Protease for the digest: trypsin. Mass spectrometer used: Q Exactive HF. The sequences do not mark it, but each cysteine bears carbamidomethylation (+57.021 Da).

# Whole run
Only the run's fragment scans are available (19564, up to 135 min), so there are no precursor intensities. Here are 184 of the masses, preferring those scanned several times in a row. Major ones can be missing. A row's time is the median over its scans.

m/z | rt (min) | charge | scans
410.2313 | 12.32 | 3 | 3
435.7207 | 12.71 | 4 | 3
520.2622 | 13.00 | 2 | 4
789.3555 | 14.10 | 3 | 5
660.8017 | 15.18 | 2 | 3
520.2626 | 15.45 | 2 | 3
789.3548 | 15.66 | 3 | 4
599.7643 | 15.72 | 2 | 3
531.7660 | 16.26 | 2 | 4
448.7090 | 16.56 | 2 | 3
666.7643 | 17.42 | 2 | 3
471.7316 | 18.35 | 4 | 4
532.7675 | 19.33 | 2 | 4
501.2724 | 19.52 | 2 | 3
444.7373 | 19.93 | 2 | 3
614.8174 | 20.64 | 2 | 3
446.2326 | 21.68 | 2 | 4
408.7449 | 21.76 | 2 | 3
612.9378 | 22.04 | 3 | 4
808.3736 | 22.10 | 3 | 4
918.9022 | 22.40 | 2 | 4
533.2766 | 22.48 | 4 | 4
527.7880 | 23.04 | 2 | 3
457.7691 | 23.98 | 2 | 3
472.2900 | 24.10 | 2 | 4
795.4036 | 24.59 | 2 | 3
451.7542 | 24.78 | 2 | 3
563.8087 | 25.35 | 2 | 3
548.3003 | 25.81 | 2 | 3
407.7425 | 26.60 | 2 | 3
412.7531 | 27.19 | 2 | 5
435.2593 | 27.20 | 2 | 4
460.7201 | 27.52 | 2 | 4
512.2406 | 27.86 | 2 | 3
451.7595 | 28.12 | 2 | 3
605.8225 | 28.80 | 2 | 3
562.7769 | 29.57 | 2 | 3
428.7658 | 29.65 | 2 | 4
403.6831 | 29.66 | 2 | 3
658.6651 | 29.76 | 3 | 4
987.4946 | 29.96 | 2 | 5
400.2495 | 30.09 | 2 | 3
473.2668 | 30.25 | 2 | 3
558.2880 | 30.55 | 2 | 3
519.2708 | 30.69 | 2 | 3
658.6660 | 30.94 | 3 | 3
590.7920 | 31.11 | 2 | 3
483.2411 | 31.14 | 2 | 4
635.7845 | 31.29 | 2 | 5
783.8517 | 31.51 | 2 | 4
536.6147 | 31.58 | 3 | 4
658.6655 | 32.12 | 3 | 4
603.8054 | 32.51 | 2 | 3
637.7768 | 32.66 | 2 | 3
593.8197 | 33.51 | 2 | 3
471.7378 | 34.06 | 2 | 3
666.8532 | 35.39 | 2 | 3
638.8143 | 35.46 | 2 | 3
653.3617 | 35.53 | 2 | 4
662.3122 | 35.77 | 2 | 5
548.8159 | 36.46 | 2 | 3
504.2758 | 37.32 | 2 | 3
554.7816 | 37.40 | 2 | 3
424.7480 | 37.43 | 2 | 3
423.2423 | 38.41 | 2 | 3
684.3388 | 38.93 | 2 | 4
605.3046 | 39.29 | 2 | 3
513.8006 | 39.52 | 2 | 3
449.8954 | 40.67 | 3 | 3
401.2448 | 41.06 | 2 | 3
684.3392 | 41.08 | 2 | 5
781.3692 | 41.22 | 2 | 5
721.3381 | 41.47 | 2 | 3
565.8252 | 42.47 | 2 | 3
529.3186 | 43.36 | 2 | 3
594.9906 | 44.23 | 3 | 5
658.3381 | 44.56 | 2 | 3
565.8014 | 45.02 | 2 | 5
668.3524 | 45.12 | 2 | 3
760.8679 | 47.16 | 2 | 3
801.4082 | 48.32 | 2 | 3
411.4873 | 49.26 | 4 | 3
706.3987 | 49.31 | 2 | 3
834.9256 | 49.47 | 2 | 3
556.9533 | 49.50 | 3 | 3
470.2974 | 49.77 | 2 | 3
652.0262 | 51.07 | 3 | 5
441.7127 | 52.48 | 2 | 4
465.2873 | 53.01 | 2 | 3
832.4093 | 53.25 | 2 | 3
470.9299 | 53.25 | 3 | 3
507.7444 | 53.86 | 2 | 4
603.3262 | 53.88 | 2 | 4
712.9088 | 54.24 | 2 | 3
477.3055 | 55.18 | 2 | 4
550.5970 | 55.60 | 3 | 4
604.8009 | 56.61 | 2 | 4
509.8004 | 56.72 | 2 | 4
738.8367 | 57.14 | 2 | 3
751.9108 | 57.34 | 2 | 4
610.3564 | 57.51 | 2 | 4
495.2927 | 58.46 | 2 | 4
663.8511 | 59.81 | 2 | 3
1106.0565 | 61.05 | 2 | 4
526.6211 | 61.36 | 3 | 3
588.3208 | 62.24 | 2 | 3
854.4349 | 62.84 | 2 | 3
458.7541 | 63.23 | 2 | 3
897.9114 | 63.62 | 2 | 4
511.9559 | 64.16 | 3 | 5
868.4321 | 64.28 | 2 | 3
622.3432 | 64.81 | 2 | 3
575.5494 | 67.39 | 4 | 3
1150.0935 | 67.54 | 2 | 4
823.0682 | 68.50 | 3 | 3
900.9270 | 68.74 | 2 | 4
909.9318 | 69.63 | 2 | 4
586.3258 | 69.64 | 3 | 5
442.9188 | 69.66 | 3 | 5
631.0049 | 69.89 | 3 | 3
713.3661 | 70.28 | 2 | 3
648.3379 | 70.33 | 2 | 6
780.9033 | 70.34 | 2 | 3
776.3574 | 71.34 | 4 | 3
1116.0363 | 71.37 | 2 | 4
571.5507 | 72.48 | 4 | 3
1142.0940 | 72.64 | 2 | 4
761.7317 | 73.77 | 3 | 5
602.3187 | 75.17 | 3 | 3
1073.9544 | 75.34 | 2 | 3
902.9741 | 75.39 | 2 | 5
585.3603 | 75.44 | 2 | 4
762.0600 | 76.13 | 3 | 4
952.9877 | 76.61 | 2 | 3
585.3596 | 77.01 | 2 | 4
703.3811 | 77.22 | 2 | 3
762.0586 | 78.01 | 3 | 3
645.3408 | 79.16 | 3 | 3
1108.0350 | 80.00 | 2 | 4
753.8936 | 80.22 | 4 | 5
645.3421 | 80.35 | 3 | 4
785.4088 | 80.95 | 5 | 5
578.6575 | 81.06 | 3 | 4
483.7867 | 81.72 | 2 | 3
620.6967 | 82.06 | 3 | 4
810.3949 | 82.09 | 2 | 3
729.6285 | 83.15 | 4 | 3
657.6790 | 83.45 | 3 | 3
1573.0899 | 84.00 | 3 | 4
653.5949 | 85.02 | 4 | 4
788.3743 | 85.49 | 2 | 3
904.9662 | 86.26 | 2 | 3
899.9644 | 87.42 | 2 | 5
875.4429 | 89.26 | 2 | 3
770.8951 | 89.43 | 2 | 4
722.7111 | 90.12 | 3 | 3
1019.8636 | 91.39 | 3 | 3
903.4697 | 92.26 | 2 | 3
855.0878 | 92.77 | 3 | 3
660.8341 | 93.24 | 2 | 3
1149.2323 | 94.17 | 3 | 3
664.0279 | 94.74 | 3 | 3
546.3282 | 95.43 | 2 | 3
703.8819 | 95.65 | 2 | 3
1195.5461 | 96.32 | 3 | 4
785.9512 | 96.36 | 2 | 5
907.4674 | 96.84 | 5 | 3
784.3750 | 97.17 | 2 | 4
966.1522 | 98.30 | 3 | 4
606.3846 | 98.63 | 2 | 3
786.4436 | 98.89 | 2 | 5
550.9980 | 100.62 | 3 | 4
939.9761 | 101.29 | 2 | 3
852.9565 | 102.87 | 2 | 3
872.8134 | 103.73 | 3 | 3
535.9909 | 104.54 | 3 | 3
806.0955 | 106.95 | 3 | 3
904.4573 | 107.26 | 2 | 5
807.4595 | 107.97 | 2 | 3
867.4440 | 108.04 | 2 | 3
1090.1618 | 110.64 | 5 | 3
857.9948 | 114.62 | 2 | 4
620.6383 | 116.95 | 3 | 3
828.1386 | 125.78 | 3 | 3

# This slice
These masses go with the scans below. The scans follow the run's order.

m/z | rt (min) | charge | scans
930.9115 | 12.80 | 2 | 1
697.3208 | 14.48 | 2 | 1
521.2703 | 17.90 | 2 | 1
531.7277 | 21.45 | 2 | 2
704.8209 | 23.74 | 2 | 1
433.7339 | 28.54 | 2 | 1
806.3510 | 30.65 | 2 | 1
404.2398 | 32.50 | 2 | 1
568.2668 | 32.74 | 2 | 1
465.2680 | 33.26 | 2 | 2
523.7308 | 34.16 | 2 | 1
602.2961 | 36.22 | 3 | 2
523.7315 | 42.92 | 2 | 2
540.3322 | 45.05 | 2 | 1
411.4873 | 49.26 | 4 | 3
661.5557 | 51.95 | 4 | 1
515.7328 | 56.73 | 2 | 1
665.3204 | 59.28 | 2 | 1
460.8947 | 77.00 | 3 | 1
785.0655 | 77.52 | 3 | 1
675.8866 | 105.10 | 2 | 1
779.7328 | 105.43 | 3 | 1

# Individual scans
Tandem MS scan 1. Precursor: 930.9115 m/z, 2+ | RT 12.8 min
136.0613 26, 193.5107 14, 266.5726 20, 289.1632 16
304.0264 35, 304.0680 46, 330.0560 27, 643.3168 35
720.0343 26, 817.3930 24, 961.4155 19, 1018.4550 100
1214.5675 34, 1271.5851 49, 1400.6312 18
Likeliest peptide: GM(ox)QQEGPVGGSSSPEQGGR (0.90)
Peak annotations: y3 (289.1632); y6 (643.3168); y8 (817.3930); y10 (961.4155); y11 (1018.4550); y13 (1214.5675); y14 (1271.5851); y15 (1400.6312)

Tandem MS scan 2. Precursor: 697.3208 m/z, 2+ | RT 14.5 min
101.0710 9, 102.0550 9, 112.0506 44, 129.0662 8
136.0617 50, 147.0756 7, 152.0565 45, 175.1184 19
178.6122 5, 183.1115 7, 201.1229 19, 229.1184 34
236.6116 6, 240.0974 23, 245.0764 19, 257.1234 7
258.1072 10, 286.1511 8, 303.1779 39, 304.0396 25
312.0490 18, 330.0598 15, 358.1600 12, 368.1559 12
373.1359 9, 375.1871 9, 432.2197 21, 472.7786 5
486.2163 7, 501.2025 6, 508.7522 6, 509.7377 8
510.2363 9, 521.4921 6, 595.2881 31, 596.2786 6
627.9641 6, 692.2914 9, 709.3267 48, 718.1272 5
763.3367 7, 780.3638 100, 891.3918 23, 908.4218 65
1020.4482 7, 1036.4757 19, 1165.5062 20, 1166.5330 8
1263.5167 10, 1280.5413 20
Likeliest peptide: IDEQQANYEQR (0.99)
Peak annotations: imm. Q (101.0710); imm. E (102.0550); y1 (175.1184); a2 (201.1229); b2 (229.1184); EQ-H2O internal (240.0974); DE internal (245.0764); QQ internal (257.1234); EQ internal (258.1072); y2-NH3 (286.1511); y2 (303.1779); b3 (358.1600); DEQ internal (373.1359); y3 (432.2197); b4 (486.2163); y8-H2O^2 (509.7377); y8-NH3^2 (510.2363); y4 (595.2881); y5-NH3 (692.2914); y5 (709.3267); y6-NH3 (763.3367); y6 (780.3638); y7-NH3 (891.3918); y7 (908.4218); y8 (1036.4757); y10-NH3 (1263.5167); y10 (1280.5413)

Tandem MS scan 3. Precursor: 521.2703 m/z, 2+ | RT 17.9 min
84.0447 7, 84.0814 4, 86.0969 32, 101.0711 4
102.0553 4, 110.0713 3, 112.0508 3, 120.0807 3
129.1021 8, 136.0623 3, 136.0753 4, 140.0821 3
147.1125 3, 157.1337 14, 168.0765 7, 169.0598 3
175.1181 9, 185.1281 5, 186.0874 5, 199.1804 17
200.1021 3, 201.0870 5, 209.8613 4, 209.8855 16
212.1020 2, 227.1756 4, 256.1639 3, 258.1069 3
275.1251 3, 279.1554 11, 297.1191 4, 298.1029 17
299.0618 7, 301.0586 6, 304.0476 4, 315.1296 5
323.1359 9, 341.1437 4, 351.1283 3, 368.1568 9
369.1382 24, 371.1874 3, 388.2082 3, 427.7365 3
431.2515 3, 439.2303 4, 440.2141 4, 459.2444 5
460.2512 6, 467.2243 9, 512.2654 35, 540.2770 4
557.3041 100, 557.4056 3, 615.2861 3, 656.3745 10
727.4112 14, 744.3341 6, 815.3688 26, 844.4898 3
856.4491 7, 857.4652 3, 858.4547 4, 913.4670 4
Likeliest peptide: QGEAVPGVER (0.99)
Peak annotations: imm. E-H2O (84.0447); a1 (101.0711); imm. E (102.0553); b2-H2O (168.0765); b2-NH3 (169.0598); y1 (175.1181); b2 (186.0874); EA internal (201.0870); GEA internal (258.1069); y5^2 (279.1554); b3-H2O (297.1191); b3-NH3 (298.1029); b3 (315.1296); b4-H2O (368.1568); b4-NH3 (369.1382); y4 (460.2512); b5-H2O (467.2243); parent-H2O^2 (512.2654); y5-NH3 (540.2770); y5 (557.3041); y6 (656.3745); y7 (727.4112); y8 (856.4491); y9 (913.4670)

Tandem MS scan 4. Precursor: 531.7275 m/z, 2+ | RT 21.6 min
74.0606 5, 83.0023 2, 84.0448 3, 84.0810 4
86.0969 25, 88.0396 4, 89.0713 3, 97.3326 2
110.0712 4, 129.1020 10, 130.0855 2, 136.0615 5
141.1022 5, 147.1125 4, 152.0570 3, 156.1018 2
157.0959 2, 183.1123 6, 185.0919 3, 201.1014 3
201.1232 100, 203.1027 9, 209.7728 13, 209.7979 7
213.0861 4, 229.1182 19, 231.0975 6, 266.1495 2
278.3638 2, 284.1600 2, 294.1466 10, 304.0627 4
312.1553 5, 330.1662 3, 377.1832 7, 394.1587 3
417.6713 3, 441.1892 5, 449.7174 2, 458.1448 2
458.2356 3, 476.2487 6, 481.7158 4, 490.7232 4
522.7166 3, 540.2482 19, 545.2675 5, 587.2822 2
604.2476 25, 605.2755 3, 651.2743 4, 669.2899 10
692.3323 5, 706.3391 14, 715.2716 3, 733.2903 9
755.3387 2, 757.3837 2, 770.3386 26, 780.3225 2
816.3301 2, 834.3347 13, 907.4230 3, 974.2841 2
Likeliest peptide: DLTEYM(ox)M(ox)K (0.99)
Peak annotations: imm. T (74.0606); imm. E-H2O (84.0448); imm. K-NH3 (84.0810); imm. L/I (86.0969); a1 (88.0396); y1-H2O (129.1020); y1-NH3 (130.0855); y1 (147.1125); a2 (201.1232); TE-CO internal (203.1027); TE-H2O internal (213.0861); b2 (229.1182); TE internal (231.0975); y2 (294.1466); b3-H2O (312.1553); b3 (330.1662); y3-CH4SO (377.1832); TEY internal (394.1587); y6^2 (417.6713); y3 (441.1892); YM(ox)M(ox) internal (458.1448); parent-H2O^2 (522.7166); y4-CH4SO (540.2482); y4 (604.2476); y5-CH4SO (669.2899); y5-H2O (715.2716); y5 (733.2903); y6-CH4SO (770.3386); y6-H2O (816.3301); y6 (834.3347)
Probable co-eluting peptide: GVNTFSPEGR (2+), giving b2 (157.0959); y4 (458.2356); y5 (545.2675); y6 (692.3323); y8 (907.4230)

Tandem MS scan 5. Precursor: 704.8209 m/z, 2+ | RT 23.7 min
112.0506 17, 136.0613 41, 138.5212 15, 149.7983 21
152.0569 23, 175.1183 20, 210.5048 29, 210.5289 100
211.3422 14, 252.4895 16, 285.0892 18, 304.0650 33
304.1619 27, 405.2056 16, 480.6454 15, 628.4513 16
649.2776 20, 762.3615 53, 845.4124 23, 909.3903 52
Likeliest peptide: ASNNLM(ox)LDETER (0.99)
Peak annotations: y1 (175.1183); y2 (304.1619); y3 (405.2056); y5 (649.2776); y6 (762.3615); y7 (909.3903)

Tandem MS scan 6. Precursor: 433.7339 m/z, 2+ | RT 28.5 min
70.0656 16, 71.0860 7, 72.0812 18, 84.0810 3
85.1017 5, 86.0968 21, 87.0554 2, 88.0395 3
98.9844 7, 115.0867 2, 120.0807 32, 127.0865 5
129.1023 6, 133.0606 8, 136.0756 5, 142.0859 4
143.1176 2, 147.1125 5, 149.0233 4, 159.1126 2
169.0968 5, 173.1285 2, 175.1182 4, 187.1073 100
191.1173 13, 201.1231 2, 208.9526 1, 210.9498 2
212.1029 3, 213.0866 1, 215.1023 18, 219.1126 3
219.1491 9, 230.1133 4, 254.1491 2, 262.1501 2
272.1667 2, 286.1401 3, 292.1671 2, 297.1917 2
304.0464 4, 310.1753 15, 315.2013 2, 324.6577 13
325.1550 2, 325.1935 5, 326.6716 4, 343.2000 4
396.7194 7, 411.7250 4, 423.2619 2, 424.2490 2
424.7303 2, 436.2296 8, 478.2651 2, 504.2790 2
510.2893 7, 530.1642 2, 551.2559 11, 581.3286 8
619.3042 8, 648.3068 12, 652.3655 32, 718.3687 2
Likeliest peptide: DVAASLYK (0.99)
Peak annotations: imm. V (72.0812); imm. K-NH3 (84.0810); imm. L/I (86.0968); a1 (88.0395); y1-H2O (129.1023); imm. Y (136.0756); y1 (147.1125); SL-CO internal (173.1285); a2 (187.1073); SL internal (201.1231); AAS-H2O internal (212.1029); b2 (215.1023); AAS internal (230.1133); b3 (286.1401); y2-H2O (292.1671); y2 (310.1753); AASL internal (343.2000); y3 (423.2619); parent-H2O^2 (424.7303); y4 (510.2893); y5 (581.3286); y6 (652.3655)

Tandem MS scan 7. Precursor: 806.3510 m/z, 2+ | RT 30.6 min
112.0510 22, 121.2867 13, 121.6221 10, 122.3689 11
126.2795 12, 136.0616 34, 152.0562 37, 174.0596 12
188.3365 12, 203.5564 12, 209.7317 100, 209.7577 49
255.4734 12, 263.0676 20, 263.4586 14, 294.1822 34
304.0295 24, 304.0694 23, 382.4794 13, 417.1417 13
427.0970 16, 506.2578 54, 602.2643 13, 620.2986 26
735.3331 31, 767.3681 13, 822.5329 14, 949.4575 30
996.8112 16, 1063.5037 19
Likeliest peptide: M(ox)DGTQNTLDNPDFK (0.99)
Peak annotations: b2 (263.0676); y2 (294.1822); y4 (506.2578); y5 (620.2986); y6 (735.3331); y8 (949.4575); y9 (1063.5037)

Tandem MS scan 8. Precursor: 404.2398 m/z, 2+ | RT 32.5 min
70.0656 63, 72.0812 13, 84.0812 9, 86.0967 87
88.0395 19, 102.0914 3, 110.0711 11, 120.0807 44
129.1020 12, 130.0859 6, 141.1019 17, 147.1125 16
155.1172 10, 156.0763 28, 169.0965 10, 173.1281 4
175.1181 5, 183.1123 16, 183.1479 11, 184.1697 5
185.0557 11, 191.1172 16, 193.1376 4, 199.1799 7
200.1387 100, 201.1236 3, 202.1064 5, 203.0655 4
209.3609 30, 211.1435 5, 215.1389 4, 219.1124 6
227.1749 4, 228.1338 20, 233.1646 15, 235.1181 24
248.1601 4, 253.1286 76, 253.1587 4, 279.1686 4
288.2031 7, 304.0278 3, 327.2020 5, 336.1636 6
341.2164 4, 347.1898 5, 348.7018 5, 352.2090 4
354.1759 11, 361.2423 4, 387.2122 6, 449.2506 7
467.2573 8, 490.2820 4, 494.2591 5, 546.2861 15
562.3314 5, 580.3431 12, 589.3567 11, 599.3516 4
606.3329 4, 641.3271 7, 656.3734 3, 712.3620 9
Likeliest peptide: NIILTPH (0.95)
Peak annotations: imm. P (70.0656); imm. L/I (86.0967); imm. H (110.0711); y1 (156.0763); II-CO internal (199.1799); a2 (200.1387); LT internal (215.1389); II internal (227.1749); b2 (228.1338); y2-H2O (235.1181); y2 (253.1286); y3-H2O (336.1636); b3 (341.2164); y3 (354.1759); y4-H2O (449.2506); y4 (467.2573); y5-H2O (562.3314); y5 (580.3431)

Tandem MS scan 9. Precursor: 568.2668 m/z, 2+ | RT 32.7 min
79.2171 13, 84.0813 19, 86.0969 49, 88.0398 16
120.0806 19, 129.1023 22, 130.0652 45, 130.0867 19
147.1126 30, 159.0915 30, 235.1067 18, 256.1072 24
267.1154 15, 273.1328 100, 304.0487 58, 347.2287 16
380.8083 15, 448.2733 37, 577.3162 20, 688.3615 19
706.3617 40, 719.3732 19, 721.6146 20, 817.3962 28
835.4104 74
Likeliest peptide: NWEEETSLK (0.99)
Peak annotations: imm. K-NH3 (84.0813); imm. L/I (86.0969); y1-H2O (129.1023); y1-NH3 (130.0867); y1 (147.1126); imm. W (159.0915); a2 (273.1328); y3 (347.2287); y4 (448.2733); y5 (577.3162); y6-H2O (688.3615); y6 (706.3617); y7-H2O (817.3962); y7 (835.4104)

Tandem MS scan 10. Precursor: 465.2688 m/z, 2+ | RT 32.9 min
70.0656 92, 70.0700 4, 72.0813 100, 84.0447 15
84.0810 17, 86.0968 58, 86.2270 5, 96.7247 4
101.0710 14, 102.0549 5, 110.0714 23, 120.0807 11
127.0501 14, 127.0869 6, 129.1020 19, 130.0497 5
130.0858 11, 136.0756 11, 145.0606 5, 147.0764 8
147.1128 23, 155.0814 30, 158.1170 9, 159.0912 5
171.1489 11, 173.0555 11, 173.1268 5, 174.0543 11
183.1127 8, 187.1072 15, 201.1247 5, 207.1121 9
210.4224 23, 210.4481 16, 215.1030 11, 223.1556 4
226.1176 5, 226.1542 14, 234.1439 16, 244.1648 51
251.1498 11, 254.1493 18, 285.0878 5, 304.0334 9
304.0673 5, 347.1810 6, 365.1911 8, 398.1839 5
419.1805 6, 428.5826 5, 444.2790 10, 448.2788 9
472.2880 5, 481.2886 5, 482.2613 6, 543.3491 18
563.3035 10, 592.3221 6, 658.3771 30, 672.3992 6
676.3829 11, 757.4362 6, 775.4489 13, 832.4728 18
Likeliest peptide: PGVIDTLSK (0.99)
Peak annotations: imm. P (70.0656); imm. V (72.0813); imm. K-NH3 (84.0810); imm. L/I (86.0968); a2 (127.0869); y1-H2O (129.1020); y1-NH3 (130.0858); y1 (147.1128); b2 (155.0814); LS-CO internal (173.1268); LS-H2O internal (183.1127); LS internal (201.1247); a3 (226.1542); y2 (234.1439); b3 (254.1493); y4 (448.2788); b5 (482.2613); y5 (563.3035); y6-H2O (658.3771); y6 (676.3829); y7-H2O (757.4362); y7 (775.4489); y8 (832.4728)

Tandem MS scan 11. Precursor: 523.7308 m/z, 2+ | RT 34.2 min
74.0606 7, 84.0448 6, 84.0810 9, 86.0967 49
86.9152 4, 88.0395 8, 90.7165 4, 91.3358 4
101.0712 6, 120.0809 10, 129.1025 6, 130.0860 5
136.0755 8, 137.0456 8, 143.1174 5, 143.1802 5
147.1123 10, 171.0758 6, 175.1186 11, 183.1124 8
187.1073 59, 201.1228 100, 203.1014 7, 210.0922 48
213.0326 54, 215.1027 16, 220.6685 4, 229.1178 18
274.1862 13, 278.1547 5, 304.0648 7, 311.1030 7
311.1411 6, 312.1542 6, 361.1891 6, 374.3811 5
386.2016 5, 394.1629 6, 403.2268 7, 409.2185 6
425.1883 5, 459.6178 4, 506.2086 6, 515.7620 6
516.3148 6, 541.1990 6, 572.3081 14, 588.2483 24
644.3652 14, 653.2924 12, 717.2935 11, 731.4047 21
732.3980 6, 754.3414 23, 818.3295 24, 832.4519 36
Relative to scan 4, the neutral mass is about 15.99 Da lighter. The peaks in common include scan 4's b2 and y1. Moved by the same mass: that scan's y2 to 278.1547, y3 to 425.1883, y4 to 588.2483, y5 to 717.2935.
Likeliest peptide: DLTEYM(ox)MK (0.85); or DLTEYMM(ox)K (0.10)
Peak annotations under the best match: imm. T (74.0606); imm. E-H2O (84.0448); imm. K-NH3 (84.0810); imm. L/I (86.0967); a1 (88.0395); y1-H2O (129.1025); y1-NH3 (130.0860); imm. Y (136.0755); y1 (147.1123); a2 (201.1228); b2 (229.1178); y2 (278.1547); b3-H2O (312.1542); y3-CH4SO (361.1891); TEY internal (394.1629); y3 (425.1883); TEYM(ox) internal (541.1990); y4 (588.2483); y5-CH4SO (653.2924); y5 (717.2935); y6-CH4SO (754.3414)

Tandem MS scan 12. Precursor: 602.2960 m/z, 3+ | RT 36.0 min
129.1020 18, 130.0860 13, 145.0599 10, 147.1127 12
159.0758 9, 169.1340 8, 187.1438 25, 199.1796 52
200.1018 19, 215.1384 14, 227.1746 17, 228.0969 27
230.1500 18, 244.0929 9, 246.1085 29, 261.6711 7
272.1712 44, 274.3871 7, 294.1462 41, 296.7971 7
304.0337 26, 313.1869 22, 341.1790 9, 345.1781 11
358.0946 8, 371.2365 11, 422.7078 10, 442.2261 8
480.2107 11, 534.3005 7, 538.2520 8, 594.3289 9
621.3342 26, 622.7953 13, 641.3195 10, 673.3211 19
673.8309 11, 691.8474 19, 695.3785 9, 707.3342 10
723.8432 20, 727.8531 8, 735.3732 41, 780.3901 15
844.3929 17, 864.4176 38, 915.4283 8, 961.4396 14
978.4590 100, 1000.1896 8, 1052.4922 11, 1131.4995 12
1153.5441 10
Likeliest peptide: SGTLTTLDTAHNIADM(ox)K (0.99)
Peak annotations: y1-H2O (129.1020); y1-NH3 (130.0860); b2 (145.0599); y1 (147.1127); b3-H2O (228.0969); y2-CH4SO (230.1500); b3 (246.1085); y2 (294.1462); b4-H2O (341.1790); b5-H2O (442.2261); y4 (480.2107); y11^2 (622.7953); y12-CH4SO^2 (641.3195); y12^2 (673.3211); y13-CH4SO^2 (691.8474); y6 (707.3342); y13^2 (723.8432); y14^2 (780.3901); y7 (844.3929); y8 (915.4283); y10 (1131.4995)
Probable co-eluting peptide: LLNENSYVPR (2+), giving b2 (227.1746); y2 (272.1712); y3 (371.2365); y4 (534.3005); y5 (621.3342); y6 (735.3732); y7 (864.4176); y8 (978.4590)

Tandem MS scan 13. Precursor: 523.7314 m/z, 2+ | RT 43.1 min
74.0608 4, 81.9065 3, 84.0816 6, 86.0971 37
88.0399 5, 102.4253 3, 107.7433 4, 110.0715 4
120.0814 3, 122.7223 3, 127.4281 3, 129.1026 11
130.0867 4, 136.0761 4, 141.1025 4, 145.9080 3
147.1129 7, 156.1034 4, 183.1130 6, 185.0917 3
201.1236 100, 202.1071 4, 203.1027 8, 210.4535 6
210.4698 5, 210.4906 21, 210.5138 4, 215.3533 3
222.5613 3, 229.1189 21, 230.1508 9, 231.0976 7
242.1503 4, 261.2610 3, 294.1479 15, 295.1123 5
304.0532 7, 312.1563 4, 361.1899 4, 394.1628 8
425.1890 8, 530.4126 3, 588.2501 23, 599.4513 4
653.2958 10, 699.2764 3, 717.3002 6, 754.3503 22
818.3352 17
The same precursor as scan 11, but 9 min later. A modification may sit on another residue here, which would move the fragments between the two sites. Shared peaks include that scan's b2, y1, y3, y4 and y5.
Likeliest peptide: DLTEYMM(ox)K (0.95)
Peak annotations: imm. T (74.0608); imm. K-NH3 (84.0816); imm. L/I (86.0971); a1 (88.0399); y1-H2O (129.1026); y1-NH3 (130.0867); imm. Y (136.0761); y1 (147.1129); a2 (201.1236); TE-CO internal (203.1027); b2 (229.1189); y2-CH4SO (230.1508); TE internal (231.0976); y2 (294.1479); YM internal (295.1123); b3-H2O (312.1563); y3-CH4SO (361.1899); TEY internal (394.1628); y3 (425.1890); y4 (588.2501); y5-CH4SO (653.2958); y5-H2O (699.2764); y5 (717.3002); y6 (818.3352)

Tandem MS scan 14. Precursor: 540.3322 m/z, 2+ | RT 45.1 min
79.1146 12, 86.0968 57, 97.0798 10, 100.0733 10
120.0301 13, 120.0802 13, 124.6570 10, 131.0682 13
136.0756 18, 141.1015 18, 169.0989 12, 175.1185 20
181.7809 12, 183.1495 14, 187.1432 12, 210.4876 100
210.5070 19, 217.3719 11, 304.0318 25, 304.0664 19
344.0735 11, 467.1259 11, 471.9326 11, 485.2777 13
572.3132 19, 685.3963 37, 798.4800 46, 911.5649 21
Likeliest peptide: APILISNVPR (0.99)
Peak annotations: imm. L/I (86.0968); a2 (141.1015); b2 (169.0989); y1 (175.1185); y4 (485.2777); y5 (572.3132); y6 (685.3963); y7 (798.4800); y8 (911.5649)

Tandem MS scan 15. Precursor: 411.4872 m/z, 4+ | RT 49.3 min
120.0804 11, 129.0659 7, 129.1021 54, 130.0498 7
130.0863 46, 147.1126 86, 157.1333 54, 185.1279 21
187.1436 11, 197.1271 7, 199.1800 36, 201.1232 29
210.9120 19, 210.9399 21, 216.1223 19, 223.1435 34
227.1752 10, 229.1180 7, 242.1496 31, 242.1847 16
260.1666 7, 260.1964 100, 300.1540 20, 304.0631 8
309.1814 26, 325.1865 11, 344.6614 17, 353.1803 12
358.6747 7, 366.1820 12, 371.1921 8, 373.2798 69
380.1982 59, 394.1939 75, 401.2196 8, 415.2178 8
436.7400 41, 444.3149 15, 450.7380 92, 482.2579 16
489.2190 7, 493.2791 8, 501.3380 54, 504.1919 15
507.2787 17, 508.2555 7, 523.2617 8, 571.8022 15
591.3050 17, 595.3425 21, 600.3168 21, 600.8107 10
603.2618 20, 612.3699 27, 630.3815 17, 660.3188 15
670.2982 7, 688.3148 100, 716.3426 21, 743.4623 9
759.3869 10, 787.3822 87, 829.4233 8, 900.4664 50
Likeliest peptide: ALNDHHVLLEGALLK (0.99)
Peak annotations: GA internal (129.0659); y1-H2O (129.1021); y1-NH3 (130.0863); y1 (147.1126); a2 (157.1333); b2 (185.1279); y3^2 (187.1436); LL-CO internal (199.1800); LL internal (227.1752); GAL internal (242.1496); y2-H2O (242.1847); y2 (260.1964); LEG internal (300.1540); b6^2 (344.6614); LEGA internal (371.1921); y3 (373.2798); b7^2 (394.1939); y4 (444.3149); b8^2 (450.7380); DHHV internal (489.2190); y5 (501.3380); NDHH internal (504.1919); b9^2 (507.2787); b10^2 (571.8022); b11-H2O^2 (591.3050); b11^2 (600.3168); y6-H2O (612.3699); y6 (630.3815); a6 (660.3188); b6-H2O (670.2982); b6 (688.3148); y7 (743.4623); a7 (759.3869); b7 (787.3822); b8 (900.4664)

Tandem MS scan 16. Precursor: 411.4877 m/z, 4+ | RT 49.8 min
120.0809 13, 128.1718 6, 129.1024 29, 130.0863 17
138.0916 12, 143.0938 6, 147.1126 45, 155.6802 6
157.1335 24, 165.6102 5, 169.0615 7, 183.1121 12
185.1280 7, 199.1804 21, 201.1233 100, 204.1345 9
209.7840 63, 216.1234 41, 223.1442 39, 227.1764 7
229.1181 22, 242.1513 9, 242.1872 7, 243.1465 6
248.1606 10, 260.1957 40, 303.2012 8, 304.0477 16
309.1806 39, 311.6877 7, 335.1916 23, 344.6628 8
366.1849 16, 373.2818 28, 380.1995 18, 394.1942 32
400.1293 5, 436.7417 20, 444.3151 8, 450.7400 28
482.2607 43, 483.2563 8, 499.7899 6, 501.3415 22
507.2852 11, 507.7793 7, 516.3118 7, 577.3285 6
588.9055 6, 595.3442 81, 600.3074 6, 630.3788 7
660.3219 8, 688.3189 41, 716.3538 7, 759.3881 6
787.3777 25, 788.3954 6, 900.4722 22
Same precursor as scan 15. Recurring here: that scan's b9^2, b11^2, y1, y2, y3, y4, y5 and y6.
Likeliest peptide: ALNDHHVLLEGALLK (0.99)
Peak annotations: y1-H2O (129.1024); y1-NH3 (130.0863); y1 (147.1126); a2 (157.1335); b2 (185.1280); GAL internal (242.1513); y2-H2O (242.1872); y2 (260.1957); b6^2 (344.6628); y3 (373.2818); b7^2 (394.1942); y4 (444.3151); b8^2 (450.7400); y5 (501.3415); b9^2 (507.2852); b11^2 (600.3074); y6 (630.3788); a6 (660.3219); b6 (688.3189); a7 (759.3881); b7 (787.3777); b8 (900.4722)

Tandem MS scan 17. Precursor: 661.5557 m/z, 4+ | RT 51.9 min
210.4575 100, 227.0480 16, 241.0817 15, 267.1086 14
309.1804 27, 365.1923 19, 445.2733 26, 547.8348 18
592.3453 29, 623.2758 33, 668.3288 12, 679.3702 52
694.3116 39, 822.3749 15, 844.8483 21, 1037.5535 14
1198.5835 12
Likeliest peptide: NLHEEAQEEDIHENFESFGQIK (0.90)
Peak annotations: HE internal (267.1086); b3 (365.1923); y4 (445.2733); y5 (592.3453); b5 (623.2758); y11^2 (668.3288); y6 (679.3702); b6 (694.3116); b7 (822.3749); b14^2 (844.8483); y10 (1198.5835)

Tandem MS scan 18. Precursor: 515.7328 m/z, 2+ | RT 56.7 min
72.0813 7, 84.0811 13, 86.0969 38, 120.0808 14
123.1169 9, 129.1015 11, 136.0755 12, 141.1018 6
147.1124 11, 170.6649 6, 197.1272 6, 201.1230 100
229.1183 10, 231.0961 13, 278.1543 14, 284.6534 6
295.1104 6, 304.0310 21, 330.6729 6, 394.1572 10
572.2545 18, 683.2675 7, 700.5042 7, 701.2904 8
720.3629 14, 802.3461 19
Compared with scan 11, this peptide measures about 16.00 Da lighter. Shared peaks include that scan's b2, y1 and y2. Moved by the same mass: that scan's y4 to 572.2545, y5 to 701.2904.
Likeliest peptide: DLTEYMMK (0.99)
Peak annotations: imm. K-NH3 (84.0811); imm. L/I (86.0969); y1-H2O (129.1015); imm. Y (136.0755); y1 (147.1124); a2 (201.1230); b2 (229.1183); TE internal (231.0961); y2 (278.1543); YM internal (295.1104); TEY internal (394.1572); y4 (572.2545); y5 (701.2904); y6 (802.3461)

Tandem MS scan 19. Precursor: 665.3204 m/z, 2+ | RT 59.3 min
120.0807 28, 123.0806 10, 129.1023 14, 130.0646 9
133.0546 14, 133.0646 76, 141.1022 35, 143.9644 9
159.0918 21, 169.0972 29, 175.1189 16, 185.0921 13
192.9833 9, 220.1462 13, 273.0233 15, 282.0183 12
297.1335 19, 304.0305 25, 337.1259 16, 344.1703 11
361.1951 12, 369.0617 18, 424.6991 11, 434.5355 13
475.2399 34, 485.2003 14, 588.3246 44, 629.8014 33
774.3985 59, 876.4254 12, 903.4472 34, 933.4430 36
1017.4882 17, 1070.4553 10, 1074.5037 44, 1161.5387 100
Likeliest peptide: APSGNEWINWR (0.99)
Peak annotations: a2 (141.1022); imm. W (159.0918); b2 (169.0972); y1 (175.1189); PS internal (185.0921); y2-NH3 (344.1703); y2 (361.1951); y3 (475.2399); PSGNE internal (485.2003); y4 (588.3246); y10^2 (629.8014); y5 (774.3985); y6 (903.4472); y7 (1017.4882); y8 (1074.5037); y9 (1161.5387)

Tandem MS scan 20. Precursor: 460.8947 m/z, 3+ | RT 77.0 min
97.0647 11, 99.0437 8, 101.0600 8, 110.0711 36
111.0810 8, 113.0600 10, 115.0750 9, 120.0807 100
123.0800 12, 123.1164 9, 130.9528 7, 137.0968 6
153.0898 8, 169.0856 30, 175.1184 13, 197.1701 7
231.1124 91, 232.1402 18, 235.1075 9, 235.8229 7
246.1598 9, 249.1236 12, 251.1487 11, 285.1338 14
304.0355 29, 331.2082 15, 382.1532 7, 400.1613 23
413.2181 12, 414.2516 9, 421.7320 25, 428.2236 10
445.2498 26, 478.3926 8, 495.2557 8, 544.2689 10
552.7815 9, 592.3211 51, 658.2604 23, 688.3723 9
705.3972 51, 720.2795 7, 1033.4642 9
Likeliest peptide: EFDFHLFNVGR (0.99)
Peak annotations: imm. H (110.0711); imm. F (120.0807); y1 (175.1184); y2 (232.1402); a2 (249.1236); HL internal (251.1487); FH internal (285.1338); y3 (331.2082); DFH internal (400.1613); y7-NH3^2 (413.2181); y7^2 (421.7320); y4-NH3 (428.2236); y4 (445.2498); y9-NH3^2 (544.2689); y9^2 (552.7815); y5 (592.3211); b5-H2O (658.2604); y6-NH3 (688.3723); y6 (705.3972)

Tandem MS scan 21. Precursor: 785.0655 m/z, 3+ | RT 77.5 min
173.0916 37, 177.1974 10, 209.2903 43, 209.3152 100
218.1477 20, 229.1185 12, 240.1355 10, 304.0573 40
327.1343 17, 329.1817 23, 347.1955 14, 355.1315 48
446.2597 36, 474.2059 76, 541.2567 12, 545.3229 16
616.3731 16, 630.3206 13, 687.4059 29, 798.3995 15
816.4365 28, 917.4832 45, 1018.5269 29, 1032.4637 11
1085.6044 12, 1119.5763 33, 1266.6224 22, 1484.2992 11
Likeliest peptide: TALSDAASVASLM(ox)TTTEAAVVEAK (0.99)
Peak annotations: b2 (173.0916); y2 (218.1477); VE internal (229.1185); y3-H2O (329.1817); y3 (347.1955); y4 (446.2597); b6-H2O (541.2567); y5 (545.3229); y6 (616.3731); b7 (630.3206); y7 (687.4059); b9-H2O (798.3995); y8 (816.4365); y9 (917.4832); y10 (1018.5269); y11 (1119.5763); y12 (1266.6224)

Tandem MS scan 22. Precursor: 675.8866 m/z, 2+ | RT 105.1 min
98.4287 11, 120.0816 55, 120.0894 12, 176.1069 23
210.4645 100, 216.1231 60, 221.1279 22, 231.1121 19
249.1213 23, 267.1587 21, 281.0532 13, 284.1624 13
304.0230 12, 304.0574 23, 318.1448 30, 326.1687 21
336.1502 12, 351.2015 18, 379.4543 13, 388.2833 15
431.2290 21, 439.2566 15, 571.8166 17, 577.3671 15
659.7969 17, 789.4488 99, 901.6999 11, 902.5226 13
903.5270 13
Likeliest peptide: FTSLIPDLLFGK (0.99)
Peak annotations: imm. F (120.0816); a2 (221.1279); b2-H2O (231.1121); b2 (249.1213); b3-H2O (318.1448); IPD internal (326.1687); b3 (336.1502); y3 (351.2015); b4-H2O (431.2290); y5 (577.3671); y7 (789.4488); y8 (902.5226); y8 13C (903.5270)

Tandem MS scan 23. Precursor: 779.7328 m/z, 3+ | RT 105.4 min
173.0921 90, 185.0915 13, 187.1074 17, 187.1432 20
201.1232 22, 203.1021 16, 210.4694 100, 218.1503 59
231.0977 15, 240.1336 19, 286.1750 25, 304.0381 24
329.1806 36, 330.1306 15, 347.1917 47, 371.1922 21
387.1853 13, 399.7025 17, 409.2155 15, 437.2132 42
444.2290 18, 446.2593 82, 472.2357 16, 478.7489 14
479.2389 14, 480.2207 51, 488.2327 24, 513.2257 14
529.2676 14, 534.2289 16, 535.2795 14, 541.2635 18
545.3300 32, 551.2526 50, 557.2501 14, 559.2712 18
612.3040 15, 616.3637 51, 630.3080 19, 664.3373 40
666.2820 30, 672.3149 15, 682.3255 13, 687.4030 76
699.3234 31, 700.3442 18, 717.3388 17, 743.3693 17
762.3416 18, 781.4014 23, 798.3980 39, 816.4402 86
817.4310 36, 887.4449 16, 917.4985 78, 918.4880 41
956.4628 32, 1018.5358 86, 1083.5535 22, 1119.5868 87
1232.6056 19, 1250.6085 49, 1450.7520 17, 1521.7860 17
Against scan 21, this peptide measures about 16.00 Da lighter. Shared peaks include scan 21's y4, y5, y6, y7, y8, y9, y10 and y11. Shifted by that mass: that scan's y12 to 1250.6085.
Likeliest peptide: TALSDAASVASLMTTTEAAVVEAK (0.99)
Peak annotations: b2 (173.0921); TT-H2O internal (185.0915); SV internal (187.1074); y2-NH3 (201.1232); TT internal (203.1021); y2 (218.1503); TE internal (231.0977); b3 (286.1750); y3-H2O (329.1806); y3 (347.1917); EAAV internal (371.1922); ALSD internal (387.1853); y4 (446.2593); b5 (488.2327); b6-H2O (541.2635); y5 (545.3300); b6 (559.2712); b7-H2O (612.3040); y6 (616.3637); b7 (630.3080); y7 (687.4030); b8-H2O (699.3234); b8 (717.3388); b9-H2O (798.3980); y8 (816.4402); b10 (887.4449); y9 (917.4985); b11-H2O (956.4628); y10 (1018.5358); y11 (1119.5868); y12-H2O (1232.6056); y12 (1250.6085); y14 (1450.7520); y15 (1521.7860)

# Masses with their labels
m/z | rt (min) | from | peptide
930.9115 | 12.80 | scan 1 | GM(ox)QQEGPVGGSSSPEQGGR
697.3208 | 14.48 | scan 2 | IDEQQANYEQR
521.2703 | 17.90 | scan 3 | QGEAVPGVER
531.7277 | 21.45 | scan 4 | DLTEYM(ox)M(ox)K
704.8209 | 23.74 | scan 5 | ASNNLM(ox)LDETER
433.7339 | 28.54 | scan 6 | DVAASLYK
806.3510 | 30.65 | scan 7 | M(ox)DGTQNTLDNPDFK
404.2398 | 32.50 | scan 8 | NIILTPH
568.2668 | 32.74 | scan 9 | NWEEETSLK
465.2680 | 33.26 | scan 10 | PGVIDTLSK
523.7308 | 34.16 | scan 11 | DLTEYM(ox)MK (site uncertain)
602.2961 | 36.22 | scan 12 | SGTLTTLDTAHNIADM(ox)K
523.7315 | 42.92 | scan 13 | DLTEYMM(ox)K
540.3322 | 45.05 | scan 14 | APILISNVPR
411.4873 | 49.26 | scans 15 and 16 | ALNDHHVLLEGALLK
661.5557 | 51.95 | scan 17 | NLHEEAQEEDIHENFESFGQIK
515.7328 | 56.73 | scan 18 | DLTEYMMK
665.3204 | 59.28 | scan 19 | APSGNEWINWR
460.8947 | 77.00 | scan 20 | EFDFHLFNVGR
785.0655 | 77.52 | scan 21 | TALSDAASVASLM(ox)TTTEAAVVEAK
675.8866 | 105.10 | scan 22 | FTSLIPDLLFGK
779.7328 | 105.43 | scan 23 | TALSDAASVASLMTTTEAAVVEAK